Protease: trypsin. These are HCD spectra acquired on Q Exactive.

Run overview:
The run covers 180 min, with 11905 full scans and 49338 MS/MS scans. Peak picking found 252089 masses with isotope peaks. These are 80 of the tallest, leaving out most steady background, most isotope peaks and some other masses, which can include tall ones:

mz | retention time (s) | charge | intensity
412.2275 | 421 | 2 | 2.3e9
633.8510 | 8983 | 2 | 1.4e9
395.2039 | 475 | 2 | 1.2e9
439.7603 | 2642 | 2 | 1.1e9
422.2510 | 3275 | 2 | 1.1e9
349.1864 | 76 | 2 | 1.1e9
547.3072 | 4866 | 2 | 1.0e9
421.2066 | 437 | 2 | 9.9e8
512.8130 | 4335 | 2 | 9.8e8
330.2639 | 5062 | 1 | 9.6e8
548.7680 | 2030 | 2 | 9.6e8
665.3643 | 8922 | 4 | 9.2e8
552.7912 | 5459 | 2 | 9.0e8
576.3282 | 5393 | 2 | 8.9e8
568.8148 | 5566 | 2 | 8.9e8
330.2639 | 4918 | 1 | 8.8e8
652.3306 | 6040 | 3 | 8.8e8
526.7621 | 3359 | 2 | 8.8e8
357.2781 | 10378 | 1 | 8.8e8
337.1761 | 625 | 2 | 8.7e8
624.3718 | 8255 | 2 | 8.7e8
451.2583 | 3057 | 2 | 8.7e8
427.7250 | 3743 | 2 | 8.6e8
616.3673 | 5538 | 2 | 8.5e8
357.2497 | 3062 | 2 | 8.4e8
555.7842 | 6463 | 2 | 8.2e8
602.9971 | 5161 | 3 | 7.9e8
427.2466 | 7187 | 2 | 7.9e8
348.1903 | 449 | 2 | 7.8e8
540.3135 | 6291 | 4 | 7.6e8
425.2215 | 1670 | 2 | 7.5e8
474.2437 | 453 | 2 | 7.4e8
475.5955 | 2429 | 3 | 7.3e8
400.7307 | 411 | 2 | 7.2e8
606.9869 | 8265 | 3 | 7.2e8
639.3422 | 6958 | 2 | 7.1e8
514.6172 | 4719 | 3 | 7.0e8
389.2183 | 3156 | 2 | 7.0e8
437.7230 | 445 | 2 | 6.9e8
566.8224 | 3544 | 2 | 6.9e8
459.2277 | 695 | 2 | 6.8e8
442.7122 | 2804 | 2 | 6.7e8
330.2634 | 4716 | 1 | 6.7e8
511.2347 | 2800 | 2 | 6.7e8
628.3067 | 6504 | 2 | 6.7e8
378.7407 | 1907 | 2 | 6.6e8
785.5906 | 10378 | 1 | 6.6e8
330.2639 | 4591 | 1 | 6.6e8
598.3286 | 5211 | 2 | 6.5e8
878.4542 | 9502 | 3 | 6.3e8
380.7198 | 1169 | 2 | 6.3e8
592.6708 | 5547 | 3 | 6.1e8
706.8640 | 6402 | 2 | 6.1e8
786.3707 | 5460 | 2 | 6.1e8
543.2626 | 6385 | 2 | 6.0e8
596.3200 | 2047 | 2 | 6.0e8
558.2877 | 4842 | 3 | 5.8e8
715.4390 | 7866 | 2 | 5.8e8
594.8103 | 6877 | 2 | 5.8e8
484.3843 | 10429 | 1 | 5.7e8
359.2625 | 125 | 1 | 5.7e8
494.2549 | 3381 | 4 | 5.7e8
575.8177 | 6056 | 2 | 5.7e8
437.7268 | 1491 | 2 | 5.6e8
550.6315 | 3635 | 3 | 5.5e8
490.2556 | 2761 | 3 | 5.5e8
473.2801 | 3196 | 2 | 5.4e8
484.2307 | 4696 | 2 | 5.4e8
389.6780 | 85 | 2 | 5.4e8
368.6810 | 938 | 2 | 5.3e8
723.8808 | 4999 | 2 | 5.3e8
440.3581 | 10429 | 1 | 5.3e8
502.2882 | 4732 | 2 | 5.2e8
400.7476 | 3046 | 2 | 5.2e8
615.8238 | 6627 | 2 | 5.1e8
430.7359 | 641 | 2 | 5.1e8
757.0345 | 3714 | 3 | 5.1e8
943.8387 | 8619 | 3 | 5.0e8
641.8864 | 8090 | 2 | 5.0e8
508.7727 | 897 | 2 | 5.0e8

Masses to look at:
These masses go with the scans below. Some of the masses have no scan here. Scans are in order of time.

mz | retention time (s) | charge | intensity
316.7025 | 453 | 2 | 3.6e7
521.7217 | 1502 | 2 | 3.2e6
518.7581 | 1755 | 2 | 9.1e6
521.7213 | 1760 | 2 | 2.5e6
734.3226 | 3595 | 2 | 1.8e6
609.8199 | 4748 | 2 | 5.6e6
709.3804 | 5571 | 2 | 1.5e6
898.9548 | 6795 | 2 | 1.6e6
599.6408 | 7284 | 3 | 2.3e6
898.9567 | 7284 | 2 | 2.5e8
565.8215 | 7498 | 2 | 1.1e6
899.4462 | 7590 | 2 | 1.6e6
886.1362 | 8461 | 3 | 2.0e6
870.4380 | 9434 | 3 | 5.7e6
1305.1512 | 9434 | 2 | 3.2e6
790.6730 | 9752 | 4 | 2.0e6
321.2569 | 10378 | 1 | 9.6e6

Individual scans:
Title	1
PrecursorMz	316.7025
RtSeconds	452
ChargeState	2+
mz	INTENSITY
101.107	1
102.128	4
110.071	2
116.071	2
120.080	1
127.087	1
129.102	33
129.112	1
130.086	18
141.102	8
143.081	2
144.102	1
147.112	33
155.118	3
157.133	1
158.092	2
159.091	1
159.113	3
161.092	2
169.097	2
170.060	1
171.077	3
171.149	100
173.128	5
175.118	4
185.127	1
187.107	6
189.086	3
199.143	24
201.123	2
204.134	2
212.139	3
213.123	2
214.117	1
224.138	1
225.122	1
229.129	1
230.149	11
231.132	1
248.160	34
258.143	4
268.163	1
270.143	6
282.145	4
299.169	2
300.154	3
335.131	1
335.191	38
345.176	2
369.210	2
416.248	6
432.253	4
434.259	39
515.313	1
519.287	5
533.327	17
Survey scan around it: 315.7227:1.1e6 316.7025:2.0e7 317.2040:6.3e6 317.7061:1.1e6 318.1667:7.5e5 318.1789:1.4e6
Peptide candidates: no peptide assigned

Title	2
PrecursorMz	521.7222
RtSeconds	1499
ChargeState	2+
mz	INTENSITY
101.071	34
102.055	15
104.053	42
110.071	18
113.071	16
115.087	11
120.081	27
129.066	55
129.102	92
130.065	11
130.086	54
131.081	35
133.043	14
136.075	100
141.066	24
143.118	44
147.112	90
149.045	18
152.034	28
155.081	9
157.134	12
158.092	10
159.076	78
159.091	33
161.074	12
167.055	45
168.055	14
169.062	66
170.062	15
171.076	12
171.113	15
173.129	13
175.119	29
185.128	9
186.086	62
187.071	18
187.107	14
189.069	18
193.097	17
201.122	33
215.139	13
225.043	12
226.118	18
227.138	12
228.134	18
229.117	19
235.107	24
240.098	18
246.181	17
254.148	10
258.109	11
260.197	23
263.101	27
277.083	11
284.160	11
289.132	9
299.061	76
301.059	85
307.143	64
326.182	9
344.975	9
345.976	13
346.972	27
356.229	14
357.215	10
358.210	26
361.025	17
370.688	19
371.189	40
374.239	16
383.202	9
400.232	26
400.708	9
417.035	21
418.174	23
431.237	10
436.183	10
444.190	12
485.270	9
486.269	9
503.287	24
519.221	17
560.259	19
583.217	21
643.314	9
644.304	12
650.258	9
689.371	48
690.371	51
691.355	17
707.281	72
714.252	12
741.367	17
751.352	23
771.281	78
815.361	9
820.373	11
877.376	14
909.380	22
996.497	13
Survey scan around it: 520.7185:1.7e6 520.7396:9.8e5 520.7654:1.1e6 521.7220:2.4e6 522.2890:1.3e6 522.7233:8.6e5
Peptide candidates:
* TGLGMM[Oxidation]EC[Carbamidomethyl]K (prob. 95%)
Fragment assignments: y1 147.112, y2 307.143, y3 436.183, y4 583.217, y6 771.281, b2 159.076, y1-H2O 129.102, y1-NH3 130.086, y2-H2O 289.132, y3-H2O 418.174, y4-CH4SO 519.221, y5-CH4SO 650.258, y6-CH4SO 707.281, b2-H2O 141.066, b3-H2O 254.148, a2 131.081, internal GLG 228.134, imm E 102.055, imm M 104.053, imm C(cam) 133.043

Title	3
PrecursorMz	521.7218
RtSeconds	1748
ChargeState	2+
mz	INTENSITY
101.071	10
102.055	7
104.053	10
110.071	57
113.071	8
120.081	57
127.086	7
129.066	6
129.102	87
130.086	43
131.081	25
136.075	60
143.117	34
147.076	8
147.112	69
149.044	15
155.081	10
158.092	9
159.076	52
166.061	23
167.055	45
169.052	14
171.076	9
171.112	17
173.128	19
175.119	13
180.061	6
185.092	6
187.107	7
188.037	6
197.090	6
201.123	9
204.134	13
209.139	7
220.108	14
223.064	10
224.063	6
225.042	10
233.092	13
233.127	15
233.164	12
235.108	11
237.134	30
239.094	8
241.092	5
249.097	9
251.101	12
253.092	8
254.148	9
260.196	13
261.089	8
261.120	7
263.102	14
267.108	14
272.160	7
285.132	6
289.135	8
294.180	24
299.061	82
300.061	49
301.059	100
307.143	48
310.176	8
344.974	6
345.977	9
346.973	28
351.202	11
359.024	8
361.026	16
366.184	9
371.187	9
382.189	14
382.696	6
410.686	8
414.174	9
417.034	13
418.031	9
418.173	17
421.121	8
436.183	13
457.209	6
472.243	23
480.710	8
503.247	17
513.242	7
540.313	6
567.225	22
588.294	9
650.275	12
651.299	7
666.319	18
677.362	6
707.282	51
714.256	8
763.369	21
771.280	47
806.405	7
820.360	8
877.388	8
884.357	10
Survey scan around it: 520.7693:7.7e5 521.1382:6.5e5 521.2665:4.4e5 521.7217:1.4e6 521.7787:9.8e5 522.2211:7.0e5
The same precursor as scan 2, but 4 min later. A modification may sit on another residue here, which would move the fragments between the two sites. The peaks in common include scan 2's b2, y1, y2, y3 and y6.
Peptide candidates:
* TGLGM[Oxidation]MEC[Carbamidomethyl]K (prob. 95%)
Fragment assignments: y1 147.112, y2 307.143, y3 436.183, y4 567.225, y5 714.256, y6 771.280, y7 884.357, b2 159.076, b3 272.160, y1-H2O 129.102, y1-NH3 130.086, y3-H2O 418.173, y6-CH4SO 707.282, y8-CH4SO 877.388, b3-H2O 254.148, a2 131.081, internal MEC[Carbamidomethyl] 421.121, imm E 102.055, imm M 104.053

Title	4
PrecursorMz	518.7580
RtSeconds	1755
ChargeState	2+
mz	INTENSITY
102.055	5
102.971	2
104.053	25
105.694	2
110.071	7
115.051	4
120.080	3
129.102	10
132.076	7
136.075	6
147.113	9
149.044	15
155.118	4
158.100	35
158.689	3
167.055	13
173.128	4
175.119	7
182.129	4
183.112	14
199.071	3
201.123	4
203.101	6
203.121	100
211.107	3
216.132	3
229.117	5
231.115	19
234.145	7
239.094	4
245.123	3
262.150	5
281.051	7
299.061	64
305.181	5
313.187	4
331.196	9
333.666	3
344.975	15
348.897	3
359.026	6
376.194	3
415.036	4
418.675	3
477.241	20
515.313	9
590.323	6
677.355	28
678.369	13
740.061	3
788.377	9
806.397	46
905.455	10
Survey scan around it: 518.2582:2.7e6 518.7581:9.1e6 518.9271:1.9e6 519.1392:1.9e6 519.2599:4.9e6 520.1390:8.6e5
Peptide candidates:
* MVESITNSR (prob. 99%)
Fragment assignments: y1 175.119, y2 262.150, y3 376.194, y4 477.241, y5 590.323, y6 677.355, y7 806.397, b2 231.115, y2-NH3 245.123, a2 203.121, internal SI-CO 173.128, internal SI-H2O 183.112, internal SI 201.123, internal VE-H2O 211.107, internal VE 229.117, imm E 102.055, imm M 104.053

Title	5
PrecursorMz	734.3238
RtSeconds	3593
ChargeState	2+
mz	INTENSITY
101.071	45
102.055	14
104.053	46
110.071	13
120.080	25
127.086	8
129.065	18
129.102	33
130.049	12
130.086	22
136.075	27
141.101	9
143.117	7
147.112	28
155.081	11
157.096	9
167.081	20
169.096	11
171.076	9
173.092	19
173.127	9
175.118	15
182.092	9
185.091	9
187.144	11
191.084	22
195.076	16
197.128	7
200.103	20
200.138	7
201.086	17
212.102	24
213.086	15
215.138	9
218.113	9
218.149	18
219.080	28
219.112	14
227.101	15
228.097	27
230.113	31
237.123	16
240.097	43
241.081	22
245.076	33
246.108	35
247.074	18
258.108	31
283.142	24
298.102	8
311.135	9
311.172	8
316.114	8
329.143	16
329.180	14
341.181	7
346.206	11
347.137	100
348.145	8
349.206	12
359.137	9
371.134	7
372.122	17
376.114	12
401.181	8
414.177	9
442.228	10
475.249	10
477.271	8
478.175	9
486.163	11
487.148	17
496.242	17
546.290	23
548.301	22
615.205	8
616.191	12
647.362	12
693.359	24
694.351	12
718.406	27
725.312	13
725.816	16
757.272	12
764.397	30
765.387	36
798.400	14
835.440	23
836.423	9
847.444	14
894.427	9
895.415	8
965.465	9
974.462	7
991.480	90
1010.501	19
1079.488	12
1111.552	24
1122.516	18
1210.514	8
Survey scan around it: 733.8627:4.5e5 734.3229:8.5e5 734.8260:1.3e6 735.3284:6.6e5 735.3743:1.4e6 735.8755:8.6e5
Peptide candidates:
* QEMDEAAFAEQAK (prob. 99%)
Fragment assignments: y1 147.112, y2 218.149, y3 346.206, y4 475.249, y5 546.290, y6 693.359, y7 764.397, y8 835.440, y10 1079.488, b2 258.108, y1-H2O 129.102, y1-NH3 130.086, y2-H2O 200.138, y3-NH3 329.180, b2-H2O 240.097, b2-NH3 241.081, b3-H2O 371.134, b3-NH3 372.122, b4-H2O 486.163, b4-NH3 487.148, b5-H2O 615.205, b5-NH3 616.191, b7-H2O 757.272, a1 101.071, a2 230.113, precursor-H2O 2+ 725.312, precursor-NH3 2+ 725.816, internal DEA-H2O 298.102, internal AEQ-H2O 311.135, internal DEA 316.114, internal AEQ 329.143, internal EMD 376.114, imm E 102.055, imm M 104.053, imm F 120.080
Probable second peptide in the scan: M[Oxidation]AQMPEGYELQR (2+), giving y1 175.118, b2 219.080, b3 347.137, b4 478.175, y6 765.387, y7 894.427, y8 991.480, y9 1122.516

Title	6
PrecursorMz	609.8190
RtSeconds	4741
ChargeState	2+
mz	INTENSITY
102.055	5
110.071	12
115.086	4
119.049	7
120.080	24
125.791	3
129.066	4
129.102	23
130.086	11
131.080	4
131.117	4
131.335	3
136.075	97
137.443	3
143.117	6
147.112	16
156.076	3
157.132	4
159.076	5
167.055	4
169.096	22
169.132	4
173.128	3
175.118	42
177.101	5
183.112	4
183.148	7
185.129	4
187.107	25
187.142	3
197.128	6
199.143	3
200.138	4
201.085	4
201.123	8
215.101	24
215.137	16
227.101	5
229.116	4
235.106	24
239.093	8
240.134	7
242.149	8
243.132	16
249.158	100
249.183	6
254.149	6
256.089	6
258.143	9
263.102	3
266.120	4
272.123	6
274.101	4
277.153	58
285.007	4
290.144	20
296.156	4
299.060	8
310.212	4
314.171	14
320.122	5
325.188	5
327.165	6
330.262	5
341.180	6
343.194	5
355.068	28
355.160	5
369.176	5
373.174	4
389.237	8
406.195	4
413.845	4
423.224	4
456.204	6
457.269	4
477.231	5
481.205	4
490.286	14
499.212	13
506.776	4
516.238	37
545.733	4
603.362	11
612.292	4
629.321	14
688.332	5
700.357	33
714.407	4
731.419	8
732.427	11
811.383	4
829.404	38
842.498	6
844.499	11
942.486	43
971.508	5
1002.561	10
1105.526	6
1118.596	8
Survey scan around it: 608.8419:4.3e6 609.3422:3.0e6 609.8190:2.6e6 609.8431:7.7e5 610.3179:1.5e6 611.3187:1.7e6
Peptide candidates:
* IYIEALPEDR (prob. 99%)
Fragment assignments: y1 175.118, y2 290.144, y4 516.238, y5 629.321, y6 700.357, y7 829.404, y8 942.486, b2 277.153, y4-NH3 499.212, y5-NH3 612.292, y7-H2O 811.383, y7-H2O 2+ 406.195, a2 249.158, internal AL-CO 157.132, internal AL 185.129, internal EA 201.085, internal IE-CO 215.137, internal PE 227.101, internal IE 243.132, internal IEA 314.171, internal YIEA 477.231, imm E 102.055, imm Y 136.075

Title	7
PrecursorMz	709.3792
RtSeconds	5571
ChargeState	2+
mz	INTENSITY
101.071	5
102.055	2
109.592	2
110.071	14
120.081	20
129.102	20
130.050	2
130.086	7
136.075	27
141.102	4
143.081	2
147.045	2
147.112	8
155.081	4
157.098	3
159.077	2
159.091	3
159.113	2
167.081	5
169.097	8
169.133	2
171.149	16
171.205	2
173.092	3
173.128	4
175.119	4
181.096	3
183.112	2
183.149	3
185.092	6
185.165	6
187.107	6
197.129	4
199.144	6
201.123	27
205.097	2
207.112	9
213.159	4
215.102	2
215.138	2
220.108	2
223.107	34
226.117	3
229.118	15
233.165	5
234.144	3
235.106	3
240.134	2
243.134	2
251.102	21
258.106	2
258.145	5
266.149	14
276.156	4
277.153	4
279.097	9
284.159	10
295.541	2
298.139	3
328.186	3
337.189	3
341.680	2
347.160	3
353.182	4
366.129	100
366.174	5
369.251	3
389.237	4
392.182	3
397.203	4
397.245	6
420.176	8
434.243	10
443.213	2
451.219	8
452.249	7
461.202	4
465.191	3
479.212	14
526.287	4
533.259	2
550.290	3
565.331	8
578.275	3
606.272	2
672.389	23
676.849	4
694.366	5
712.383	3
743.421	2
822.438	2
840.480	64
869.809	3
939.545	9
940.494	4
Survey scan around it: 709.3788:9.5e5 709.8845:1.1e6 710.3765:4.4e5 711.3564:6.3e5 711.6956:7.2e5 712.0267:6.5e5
Peptide candidates:
* SYDLVPAPSVIEK (prob. 99%)
Fragment assignments: y1 147.112, y2 276.156, y3 389.237, y6 672.389, y7 743.421, y8 840.480, y9 939.545, b2 251.102, b3 366.129, b4 479.212, b5 578.275, y1-H2O 129.102, y1-NH3 130.086, y2-H2O 258.145, y6-NH3 2+ 328.186, b4-H2O 461.202, a2 223.107, a4 451.219, internal PA-CO 141.102, internal PS-CO 157.098, internal SV-CO 159.113, internal PS-H2O 167.081, internal PA 169.097, internal VP-CO 169.133, internal PS 185.092, internal LV-CO 185.165, internal SV 187.107, internal VP 197.129, internal DL-CO 201.123, internal LV 213.159, internal IE-CO 215.138, internal DL 229.118, internal IE 243.134, internal PAP 266.149, internal YD 279.097, internal PSV 284.159, internal PAPS 353.182, internal YDL 392.182, internal PSVI 397.245, internal PAPSV 452.249, internal PSVIE 526.287, internal PAPSVI 565.331, imm E 102.055, imm Y 136.075

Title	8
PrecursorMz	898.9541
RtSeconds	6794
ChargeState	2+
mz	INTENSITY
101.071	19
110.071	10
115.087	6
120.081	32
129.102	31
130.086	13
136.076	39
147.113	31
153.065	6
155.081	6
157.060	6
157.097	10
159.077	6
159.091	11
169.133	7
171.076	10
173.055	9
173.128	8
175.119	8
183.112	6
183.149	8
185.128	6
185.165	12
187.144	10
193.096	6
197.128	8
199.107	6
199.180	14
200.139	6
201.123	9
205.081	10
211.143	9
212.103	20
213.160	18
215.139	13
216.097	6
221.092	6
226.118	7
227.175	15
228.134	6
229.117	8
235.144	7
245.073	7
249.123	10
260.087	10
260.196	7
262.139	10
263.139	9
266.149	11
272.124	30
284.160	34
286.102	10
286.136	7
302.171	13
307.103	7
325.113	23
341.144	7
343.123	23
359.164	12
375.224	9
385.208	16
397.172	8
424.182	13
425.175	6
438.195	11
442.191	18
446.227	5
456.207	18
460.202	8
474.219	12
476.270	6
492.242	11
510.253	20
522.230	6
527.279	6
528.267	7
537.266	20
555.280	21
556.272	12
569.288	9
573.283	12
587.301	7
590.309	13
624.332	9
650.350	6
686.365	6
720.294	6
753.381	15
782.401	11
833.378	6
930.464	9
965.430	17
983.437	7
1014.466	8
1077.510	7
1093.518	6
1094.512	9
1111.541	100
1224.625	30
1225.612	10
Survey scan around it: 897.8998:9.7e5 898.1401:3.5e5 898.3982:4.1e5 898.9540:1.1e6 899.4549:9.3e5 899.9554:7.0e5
Peptide candidates:
* VGDSTILPNFYNTLDK (prob. 99%)
Fragment assignments: y1 147.113, y2 262.139, y3 375.224, y4 476.270, y5 590.309, y6 753.381, y9 1111.541, y9 2+ 556.272, y10 1224.625, b2 157.097, b3 272.124, b5 460.202, b6 573.283, b7 686.365, y1-NH3 130.086, y9-H2O 1093.518, y9-NH3 1094.512, b4-H2O 341.144, b5-H2O 442.191, b6-H2O 555.280, a2 129.102, internal GDS 260.087, internal STI-H2O 284.160, internal STI 302.171, internal YNTL 492.242, internal PNFY 522.230, imm F 120.081, imm Y 136.076

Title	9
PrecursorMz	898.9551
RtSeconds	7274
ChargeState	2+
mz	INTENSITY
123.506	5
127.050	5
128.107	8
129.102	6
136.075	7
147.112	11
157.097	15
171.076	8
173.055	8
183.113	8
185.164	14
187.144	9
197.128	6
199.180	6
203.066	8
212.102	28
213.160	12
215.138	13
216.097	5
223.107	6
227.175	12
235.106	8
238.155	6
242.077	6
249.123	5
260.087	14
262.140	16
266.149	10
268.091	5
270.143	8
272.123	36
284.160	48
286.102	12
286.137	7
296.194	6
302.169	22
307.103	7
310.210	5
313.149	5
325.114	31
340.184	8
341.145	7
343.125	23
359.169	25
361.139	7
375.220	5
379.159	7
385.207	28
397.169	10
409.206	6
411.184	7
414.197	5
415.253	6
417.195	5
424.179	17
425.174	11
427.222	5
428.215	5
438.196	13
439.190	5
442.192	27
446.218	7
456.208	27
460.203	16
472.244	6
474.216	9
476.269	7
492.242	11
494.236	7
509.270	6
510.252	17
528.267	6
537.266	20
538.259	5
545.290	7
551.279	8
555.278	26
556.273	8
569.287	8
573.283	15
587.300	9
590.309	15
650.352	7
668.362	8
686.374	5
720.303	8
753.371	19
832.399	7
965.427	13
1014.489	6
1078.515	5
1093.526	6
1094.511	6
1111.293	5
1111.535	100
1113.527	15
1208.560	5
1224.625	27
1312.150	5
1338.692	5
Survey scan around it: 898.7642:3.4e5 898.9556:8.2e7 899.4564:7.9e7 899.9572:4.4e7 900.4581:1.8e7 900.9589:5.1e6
Same precursor as scan 8, but 8 min later. The peaks in common include scan 8's y2, y3, y4, y5, y6, y9, y9 2+ and y10.
Peptide candidates:
* VGDSTILPNFYNTLDK (prob. 99%)
Fragment assignments: y1 147.112, y2 262.140, y3 375.220, y4 476.269, y5 590.309, y6 753.371, y8 1014.489, y9 1111.535, y9 2+ 556.273, y10 1224.625, b2 157.097, b3 272.123, b5 460.203, b6 573.283, b7 686.374, y9-H2O 1093.526, y9-NH3 1094.511, b4-H2O 341.145, b5-H2O 442.192, b6-H2O 555.278, b7-H2O 668.362, a2 129.102, a6 545.290, internal GDS-H2O 242.077, internal GDS 260.087, internal STI-H2O 284.160, internal STI 302.169, internal PNF 359.169, internal YNT 379.159, internal STIL 415.253, internal DSTI 417.195, internal YNTL 492.242, imm Y 136.075

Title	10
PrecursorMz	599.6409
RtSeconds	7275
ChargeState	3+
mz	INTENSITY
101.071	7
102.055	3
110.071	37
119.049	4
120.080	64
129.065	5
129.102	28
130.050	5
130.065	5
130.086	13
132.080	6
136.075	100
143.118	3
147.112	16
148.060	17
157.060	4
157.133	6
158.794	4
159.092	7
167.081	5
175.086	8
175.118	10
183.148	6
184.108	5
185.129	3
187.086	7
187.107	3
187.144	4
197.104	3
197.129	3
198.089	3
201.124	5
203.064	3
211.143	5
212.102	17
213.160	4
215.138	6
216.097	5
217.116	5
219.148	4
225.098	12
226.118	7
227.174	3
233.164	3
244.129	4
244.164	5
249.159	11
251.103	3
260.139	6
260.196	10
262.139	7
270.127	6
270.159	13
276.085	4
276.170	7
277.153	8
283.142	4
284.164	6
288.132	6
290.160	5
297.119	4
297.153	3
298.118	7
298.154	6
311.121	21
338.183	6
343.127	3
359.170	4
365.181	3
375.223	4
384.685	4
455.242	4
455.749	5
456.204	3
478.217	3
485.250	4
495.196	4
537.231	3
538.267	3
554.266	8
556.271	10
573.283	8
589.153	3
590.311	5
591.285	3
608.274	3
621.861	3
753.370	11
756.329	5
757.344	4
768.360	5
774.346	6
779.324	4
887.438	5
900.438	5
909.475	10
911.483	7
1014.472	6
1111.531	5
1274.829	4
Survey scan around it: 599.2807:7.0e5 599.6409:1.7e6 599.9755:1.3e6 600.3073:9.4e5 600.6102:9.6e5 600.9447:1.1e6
Same neutral mass as scan 9, at another charge and at about the same time. The peaks in common include scan 9's y1, y2, y3, y5, y6, y8, y9 and y9 2+.
Peptide candidates:
* VGDSTILPNFYNTLDK (prob. 99%)
Fragment assignments: y1 147.112, y2 262.139, y3 375.223, y5 590.311, y6 753.370, y7 900.438, y8 1014.472, y9 1111.531, y9 2+ 556.271, b6 573.283, y1-NH3 130.086, a2 129.102, a3 244.129, internal PNF 359.170, imm F 120.080, imm Y 136.075

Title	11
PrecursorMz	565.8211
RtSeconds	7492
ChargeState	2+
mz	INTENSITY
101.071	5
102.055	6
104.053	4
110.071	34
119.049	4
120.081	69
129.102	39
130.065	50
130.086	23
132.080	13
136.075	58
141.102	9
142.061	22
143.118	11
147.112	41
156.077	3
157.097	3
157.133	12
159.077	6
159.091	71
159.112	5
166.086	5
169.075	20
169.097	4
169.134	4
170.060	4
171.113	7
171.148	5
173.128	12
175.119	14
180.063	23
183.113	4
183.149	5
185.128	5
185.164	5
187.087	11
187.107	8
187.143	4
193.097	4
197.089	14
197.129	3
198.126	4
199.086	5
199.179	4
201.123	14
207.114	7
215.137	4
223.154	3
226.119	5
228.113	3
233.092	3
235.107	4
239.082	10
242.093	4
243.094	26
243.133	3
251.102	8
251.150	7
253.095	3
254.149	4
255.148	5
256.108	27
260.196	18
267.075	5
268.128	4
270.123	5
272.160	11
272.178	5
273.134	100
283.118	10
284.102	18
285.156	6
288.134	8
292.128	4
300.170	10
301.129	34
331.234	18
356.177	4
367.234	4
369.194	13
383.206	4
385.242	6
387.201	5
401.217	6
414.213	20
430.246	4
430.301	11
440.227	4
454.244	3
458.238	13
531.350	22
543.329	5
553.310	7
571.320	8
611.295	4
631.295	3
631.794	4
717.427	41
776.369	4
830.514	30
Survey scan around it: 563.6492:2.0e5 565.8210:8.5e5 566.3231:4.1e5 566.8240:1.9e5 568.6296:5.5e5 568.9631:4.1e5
Peptide candidates:
* NWLWTVAIK (prob. 99%)
Fragment assignments: y1 147.112, y2 260.196, y3 331.234, y4 430.301, y5 531.350, y6 717.427, y7 830.514, b2 301.129, b3 414.213, y1-H2O 129.102, y1-NH3 130.086, b2-H2O 283.118, b2-NH3 284.102, a2 273.134, internal TVA-H2O 254.149, internal TVA 272.160, internal WTV-H2O 369.194, internal LWT-H2O 383.206, internal TVAI 385.242, internal WTV 387.201, internal LWT 401.217, internal WTVA 458.238, imm W 159.091

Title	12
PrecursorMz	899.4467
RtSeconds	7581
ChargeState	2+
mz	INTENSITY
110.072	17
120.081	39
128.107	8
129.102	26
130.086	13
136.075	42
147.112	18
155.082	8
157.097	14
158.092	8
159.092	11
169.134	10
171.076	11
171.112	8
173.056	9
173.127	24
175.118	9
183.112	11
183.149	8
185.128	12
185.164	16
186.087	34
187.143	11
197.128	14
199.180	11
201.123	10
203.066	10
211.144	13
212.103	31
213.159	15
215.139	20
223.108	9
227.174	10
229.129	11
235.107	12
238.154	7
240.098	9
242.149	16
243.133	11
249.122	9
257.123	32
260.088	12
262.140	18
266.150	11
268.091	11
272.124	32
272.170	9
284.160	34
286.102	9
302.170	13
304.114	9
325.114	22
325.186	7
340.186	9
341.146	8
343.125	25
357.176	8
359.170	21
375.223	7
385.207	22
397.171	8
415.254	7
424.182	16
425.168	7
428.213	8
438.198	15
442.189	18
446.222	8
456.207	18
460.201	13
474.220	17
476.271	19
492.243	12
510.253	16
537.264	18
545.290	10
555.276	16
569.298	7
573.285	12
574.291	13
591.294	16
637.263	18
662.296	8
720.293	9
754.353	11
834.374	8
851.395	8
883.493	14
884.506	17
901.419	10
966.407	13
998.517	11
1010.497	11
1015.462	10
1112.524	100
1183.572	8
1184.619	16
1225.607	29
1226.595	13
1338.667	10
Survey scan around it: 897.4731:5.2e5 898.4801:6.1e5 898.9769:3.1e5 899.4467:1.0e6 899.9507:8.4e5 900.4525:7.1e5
Compared with scan 10, the neutral mass is about 0.98 Da heavier. Shared peaks include scan 10's b6, y1, y2 and y3. Shifted by that mass: that scan's y5 to 591.294, y6 to 754.353, y7 to 901.419, y8 to 1015.462, y9 to 1112.524.
Peptide candidates:
* VGDSTILPNFYN[Deamidated]TLDK (prob. 99%)
Fragment assignments: y1 147.112, y2 262.140, y3 375.223, y4 476.271, y5 591.294, y6 754.353, y7 901.419, y8 1015.462, y9 1112.524, y10 1225.607, b2 157.097, b3 272.124, b5 460.201, b6 573.285, y1-NH3 130.086, b4-H2O 341.146, b5-H2O 442.189, b6-H2O 555.276, a2 129.102, a6 545.290, internal GDS 260.088, internal STI-H2O 284.160, internal DST-H2O 286.102, internal STI 302.170, internal DST 304.114, internal LPN 325.186, internal PNF 359.170, internal STIL 415.254, internal PNFYN[Deamidated] 637.263, imm F 120.081, imm Y 136.075

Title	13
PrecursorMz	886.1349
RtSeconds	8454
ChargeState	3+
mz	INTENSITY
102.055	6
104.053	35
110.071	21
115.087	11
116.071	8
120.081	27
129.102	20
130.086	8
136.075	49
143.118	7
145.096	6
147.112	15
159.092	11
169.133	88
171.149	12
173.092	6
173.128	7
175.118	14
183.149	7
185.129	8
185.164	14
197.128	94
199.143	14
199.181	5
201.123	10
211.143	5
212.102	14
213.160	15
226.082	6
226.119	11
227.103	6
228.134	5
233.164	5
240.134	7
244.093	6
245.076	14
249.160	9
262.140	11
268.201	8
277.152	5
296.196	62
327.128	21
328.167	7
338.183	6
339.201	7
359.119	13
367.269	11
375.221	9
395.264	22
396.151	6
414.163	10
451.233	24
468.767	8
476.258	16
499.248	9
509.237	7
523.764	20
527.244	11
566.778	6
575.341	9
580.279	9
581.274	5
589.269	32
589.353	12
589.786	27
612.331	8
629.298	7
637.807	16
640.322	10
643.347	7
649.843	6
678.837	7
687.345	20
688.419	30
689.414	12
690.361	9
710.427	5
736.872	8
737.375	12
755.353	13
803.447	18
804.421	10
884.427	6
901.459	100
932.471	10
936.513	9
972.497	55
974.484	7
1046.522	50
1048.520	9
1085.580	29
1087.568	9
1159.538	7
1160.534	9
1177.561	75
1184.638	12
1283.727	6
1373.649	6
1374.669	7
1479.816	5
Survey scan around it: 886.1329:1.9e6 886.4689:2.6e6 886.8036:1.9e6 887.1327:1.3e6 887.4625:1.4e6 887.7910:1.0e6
Peptide candidates:
* HGPLALVDENMPVVVIAPNDSLLDK (prob. 99%)
Fragment assignments: y1 147.112, y2 262.140, y3 375.221, y5 575.341, y6 690.361, y7 804.421, y8 901.459, y8 2+ 451.233, y9 972.497, y10 1085.580, y11 1184.638, y12 1283.727, y14 1479.816, b5 476.258, b6 589.353, b7 688.419, b8 803.447, b9 932.471, b10 1046.522, b10 2+ 523.764, b11 1177.561, b12 2+ 637.807, b13 2+ 687.345, b14 2+ 736.872, y1-H2O 129.102, y1-NH3 130.086, y8-NH3 884.427, b11-H2O 1159.538, b11-NH3 1160.534, b11-H2O 2+ 580.279, b12-NH3 2+ 629.298, b13-NH3 2+ 678.837, internal PV-CO 169.133, internal VV-CO 171.149, internal SL-CO 173.128, internal PL-CO 183.149, internal LA 185.129, internal LV-CO 185.164, internal PV 197.128, internal VV 199.143, internal SL 201.123, internal PL 211.143, internal PN 212.102, internal LV 213.160, internal EN-H2O 226.082, internal EN 244.093, internal DE 245.076, internal PVV 296.196, internal PND 327.128, internal MPV 328.167, internal GPLA 339.201, internal DEN 359.119, internal PLAL 395.264, internal PNDS 414.163, internal PNDSL 527.244, imm E 102.055, imm M 104.053, imm H 110.071, b14 2+ 13C 737.375

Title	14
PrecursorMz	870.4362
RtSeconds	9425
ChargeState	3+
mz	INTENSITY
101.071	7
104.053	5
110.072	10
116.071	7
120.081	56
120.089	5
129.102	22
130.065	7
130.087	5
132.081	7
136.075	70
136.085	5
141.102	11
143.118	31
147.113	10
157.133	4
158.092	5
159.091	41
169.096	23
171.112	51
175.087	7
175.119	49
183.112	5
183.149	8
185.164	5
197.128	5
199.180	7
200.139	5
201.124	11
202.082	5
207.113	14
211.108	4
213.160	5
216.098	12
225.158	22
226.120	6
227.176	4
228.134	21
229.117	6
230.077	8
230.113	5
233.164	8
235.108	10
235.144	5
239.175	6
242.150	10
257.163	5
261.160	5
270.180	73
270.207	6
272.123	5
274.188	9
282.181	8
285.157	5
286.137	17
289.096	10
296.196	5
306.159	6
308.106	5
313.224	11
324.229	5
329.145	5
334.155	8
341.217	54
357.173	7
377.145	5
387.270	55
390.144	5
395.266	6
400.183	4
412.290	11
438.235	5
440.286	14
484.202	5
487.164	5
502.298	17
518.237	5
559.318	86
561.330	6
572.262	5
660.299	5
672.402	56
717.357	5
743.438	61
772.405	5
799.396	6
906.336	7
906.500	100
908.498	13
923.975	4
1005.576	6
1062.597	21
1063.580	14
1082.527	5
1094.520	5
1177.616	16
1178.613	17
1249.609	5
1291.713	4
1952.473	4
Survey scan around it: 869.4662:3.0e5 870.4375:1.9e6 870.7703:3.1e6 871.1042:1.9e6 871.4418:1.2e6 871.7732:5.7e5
Peptide candidates:
* GLVAVNDFC[Carbamidomethyl]QTNLDGVYAIGDLVR (prob. 99%)
Fragment assignments: y1 175.119, y2 274.188, y3 387.270, y4 502.298, y5 559.318, y6 672.402, y7 743.438, y8 906.500, y9 1005.576, y10 1062.597, y11 1177.616, b2 171.112, b3 270.180, b4 341.217, b5 440.286, y1-NH3 158.092, y2-NH3 257.163, b8-NH3 799.396, a2 143.118, a4 313.224, a5 412.290, internal LV-CO 185.164, internal NL-CO 200.139, internal LD-CO 201.124, internal ND-CO 202.082, internal YA-CO 207.113, internal LV 213.160, internal TN 216.098, internal NL 228.134, internal LD 229.117, internal ND 230.077, internal QT 230.113, internal YA 235.108, internal AIG 242.150, internal DGV 272.123, internal AVN 285.157, internal LDG 286.137, internal C[Carbamidomethyl]Q 289.096, internal FC[Carbamidomethyl] 308.106, internal VND 329.145, internal AIGD 357.173, internal NDF 377.145, internal C[Carbamidomethyl]QT 390.144, internal AVND 400.183, imm Q 101.071, imm F 120.081, imm Y 136.075, y11 13C 1178.613

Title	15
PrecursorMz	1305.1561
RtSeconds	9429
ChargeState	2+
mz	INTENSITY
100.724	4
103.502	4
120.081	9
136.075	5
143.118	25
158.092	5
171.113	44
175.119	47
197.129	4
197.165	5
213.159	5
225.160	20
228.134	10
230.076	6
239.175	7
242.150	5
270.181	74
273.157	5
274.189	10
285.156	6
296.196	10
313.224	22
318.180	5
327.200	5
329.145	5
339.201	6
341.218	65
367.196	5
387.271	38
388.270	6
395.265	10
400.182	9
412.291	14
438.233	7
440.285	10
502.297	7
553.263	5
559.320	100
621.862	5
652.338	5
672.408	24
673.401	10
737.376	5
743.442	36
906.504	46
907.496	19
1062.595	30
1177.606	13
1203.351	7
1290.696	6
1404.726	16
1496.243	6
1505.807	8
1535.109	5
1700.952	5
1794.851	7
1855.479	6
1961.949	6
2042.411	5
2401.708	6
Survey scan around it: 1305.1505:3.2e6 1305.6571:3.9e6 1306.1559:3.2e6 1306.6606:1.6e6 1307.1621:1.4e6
Same neutral mass as scan 14, at another charge and at about the same time. Shared peaks include that scan's y2, y3, y4, y5, y6, y7, y8 and y10.
Peptide candidates:
* GLVAVNDFC[Carbamidomethyl]QTNLDGVYAIGDLVR (prob. 99%)
Fragment assignments: y1 175.119, y2 274.189, y3 387.271, y4 502.297, y5 559.320, y6 672.408, y7 743.442, y8 906.504, y10 1062.595, y12 1290.696, y14 1505.807, b2 171.113, b3 270.181, b4 341.218, b5 440.285, y1-NH3 158.092, b7-NH3 652.338, a2 143.118, a4 313.224, a5 412.291, internal LV 213.159, internal NL 228.134, internal ND 230.076, internal AIG 242.150, internal AVN 285.156, internal VND 329.145, internal AVND 400.182, imm F 120.081, imm Y 136.075

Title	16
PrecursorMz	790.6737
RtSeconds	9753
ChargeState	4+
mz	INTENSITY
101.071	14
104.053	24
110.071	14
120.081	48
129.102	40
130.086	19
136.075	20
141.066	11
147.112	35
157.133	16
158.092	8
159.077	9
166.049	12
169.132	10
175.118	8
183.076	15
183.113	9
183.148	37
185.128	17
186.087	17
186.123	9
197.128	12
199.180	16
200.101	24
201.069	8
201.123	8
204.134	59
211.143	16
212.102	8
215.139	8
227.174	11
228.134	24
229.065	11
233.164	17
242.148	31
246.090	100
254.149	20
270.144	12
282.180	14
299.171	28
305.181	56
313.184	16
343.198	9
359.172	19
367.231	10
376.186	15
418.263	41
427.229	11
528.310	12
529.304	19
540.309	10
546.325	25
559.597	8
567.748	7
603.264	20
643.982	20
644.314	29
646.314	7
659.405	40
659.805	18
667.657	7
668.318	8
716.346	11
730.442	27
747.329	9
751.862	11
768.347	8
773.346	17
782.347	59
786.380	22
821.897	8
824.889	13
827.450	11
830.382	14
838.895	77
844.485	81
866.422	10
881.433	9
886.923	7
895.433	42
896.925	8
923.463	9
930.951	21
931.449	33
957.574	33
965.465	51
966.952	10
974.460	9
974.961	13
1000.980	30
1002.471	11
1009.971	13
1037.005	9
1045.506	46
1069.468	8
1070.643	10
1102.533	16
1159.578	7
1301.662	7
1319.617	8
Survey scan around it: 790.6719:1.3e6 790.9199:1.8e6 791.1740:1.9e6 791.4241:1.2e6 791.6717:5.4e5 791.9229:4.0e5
Peptide candidates:
* MNIPVFHDDQHGTAIIASAALLNALQITGK (prob. 99%)
Fragment assignments: y1 147.112, y2 204.134, y3 305.181, y4 418.263, y5 546.325, y6 659.405, y7 730.442, y8 844.485, y9 957.574, y10 1070.643, b2 246.090, b3 359.172, b9 1069.468, b14 2+ 782.347, b15 2+ 838.895, b15 3+ 559.597, b16 2+ 895.433, b17 2+ 930.951, b18 2+ 974.460, b20 2+ 1045.506, y1-H2O 129.102, y1-NH3 130.086, y2-H2O 186.123, y4-NH3 2+ 201.123, y5-H2O 528.310, y8-NH3 827.450, b2-NH3 229.065, b14-H2O 2+ 773.346, b15-NH3 2+ 830.382, b16-NH3 2+ 886.923, b18-H2O 2+ 965.465, b19-H2O 2+ 1000.980, internal GT-H2O 141.066, internal AI-CO 157.133, internal NA-CO 158.092, internal GT 159.077, internal PV-CO 169.132, internal IP-CO 183.148, internal AI 185.128, internal NA 186.087, internal PV 197.128, internal II-CO 199.180, internal IP 211.143, internal IT 215.139, internal II 227.174, internal NI 228.134, internal LQ 242.148, internal LNA 299.171, internal ALQ 313.184, internal QIT 343.198, internal NALQ 427.229, imm Q 101.071, imm M 104.053, imm H 110.071, imm F 120.081, b17 2+ 13C 931.449, b18 2+ 13C 974.961

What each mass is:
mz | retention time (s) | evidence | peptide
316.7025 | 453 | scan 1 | not assigned
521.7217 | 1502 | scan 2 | TGLGMM[Oxidation]EC[Carbamidomethyl]K
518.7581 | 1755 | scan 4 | MVESITNSR
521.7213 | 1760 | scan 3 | TGLGM[Oxidation]MEC[Carbamidomethyl]K
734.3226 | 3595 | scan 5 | QEMDEAAFAEQAK
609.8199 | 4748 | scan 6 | IYIEALPEDR
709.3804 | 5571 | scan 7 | SYDLVPAPSVIEK
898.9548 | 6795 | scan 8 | VGDSTILPNFYNTLDK
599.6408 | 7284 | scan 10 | VGDSTILPNFYNTLDK
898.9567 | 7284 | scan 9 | VGDSTILPNFYNTLDK
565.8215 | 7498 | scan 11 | NWLWTVAIK
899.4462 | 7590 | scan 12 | VGDSTILPNFYN[Deamidated]TLDK
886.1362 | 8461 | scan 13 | HGPLALVDENMPVVVIAPNDSLLDK
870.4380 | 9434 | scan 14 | GLVAVNDFC[Carbamidomethyl]QTNLDGVYAIGDLVR
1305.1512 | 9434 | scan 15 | GLVAVNDFC[Carbamidomethyl]QTNLDGVYAIGDLVR
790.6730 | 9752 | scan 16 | MNIPVFHDDQHGTAIIASAALLNALQITGK
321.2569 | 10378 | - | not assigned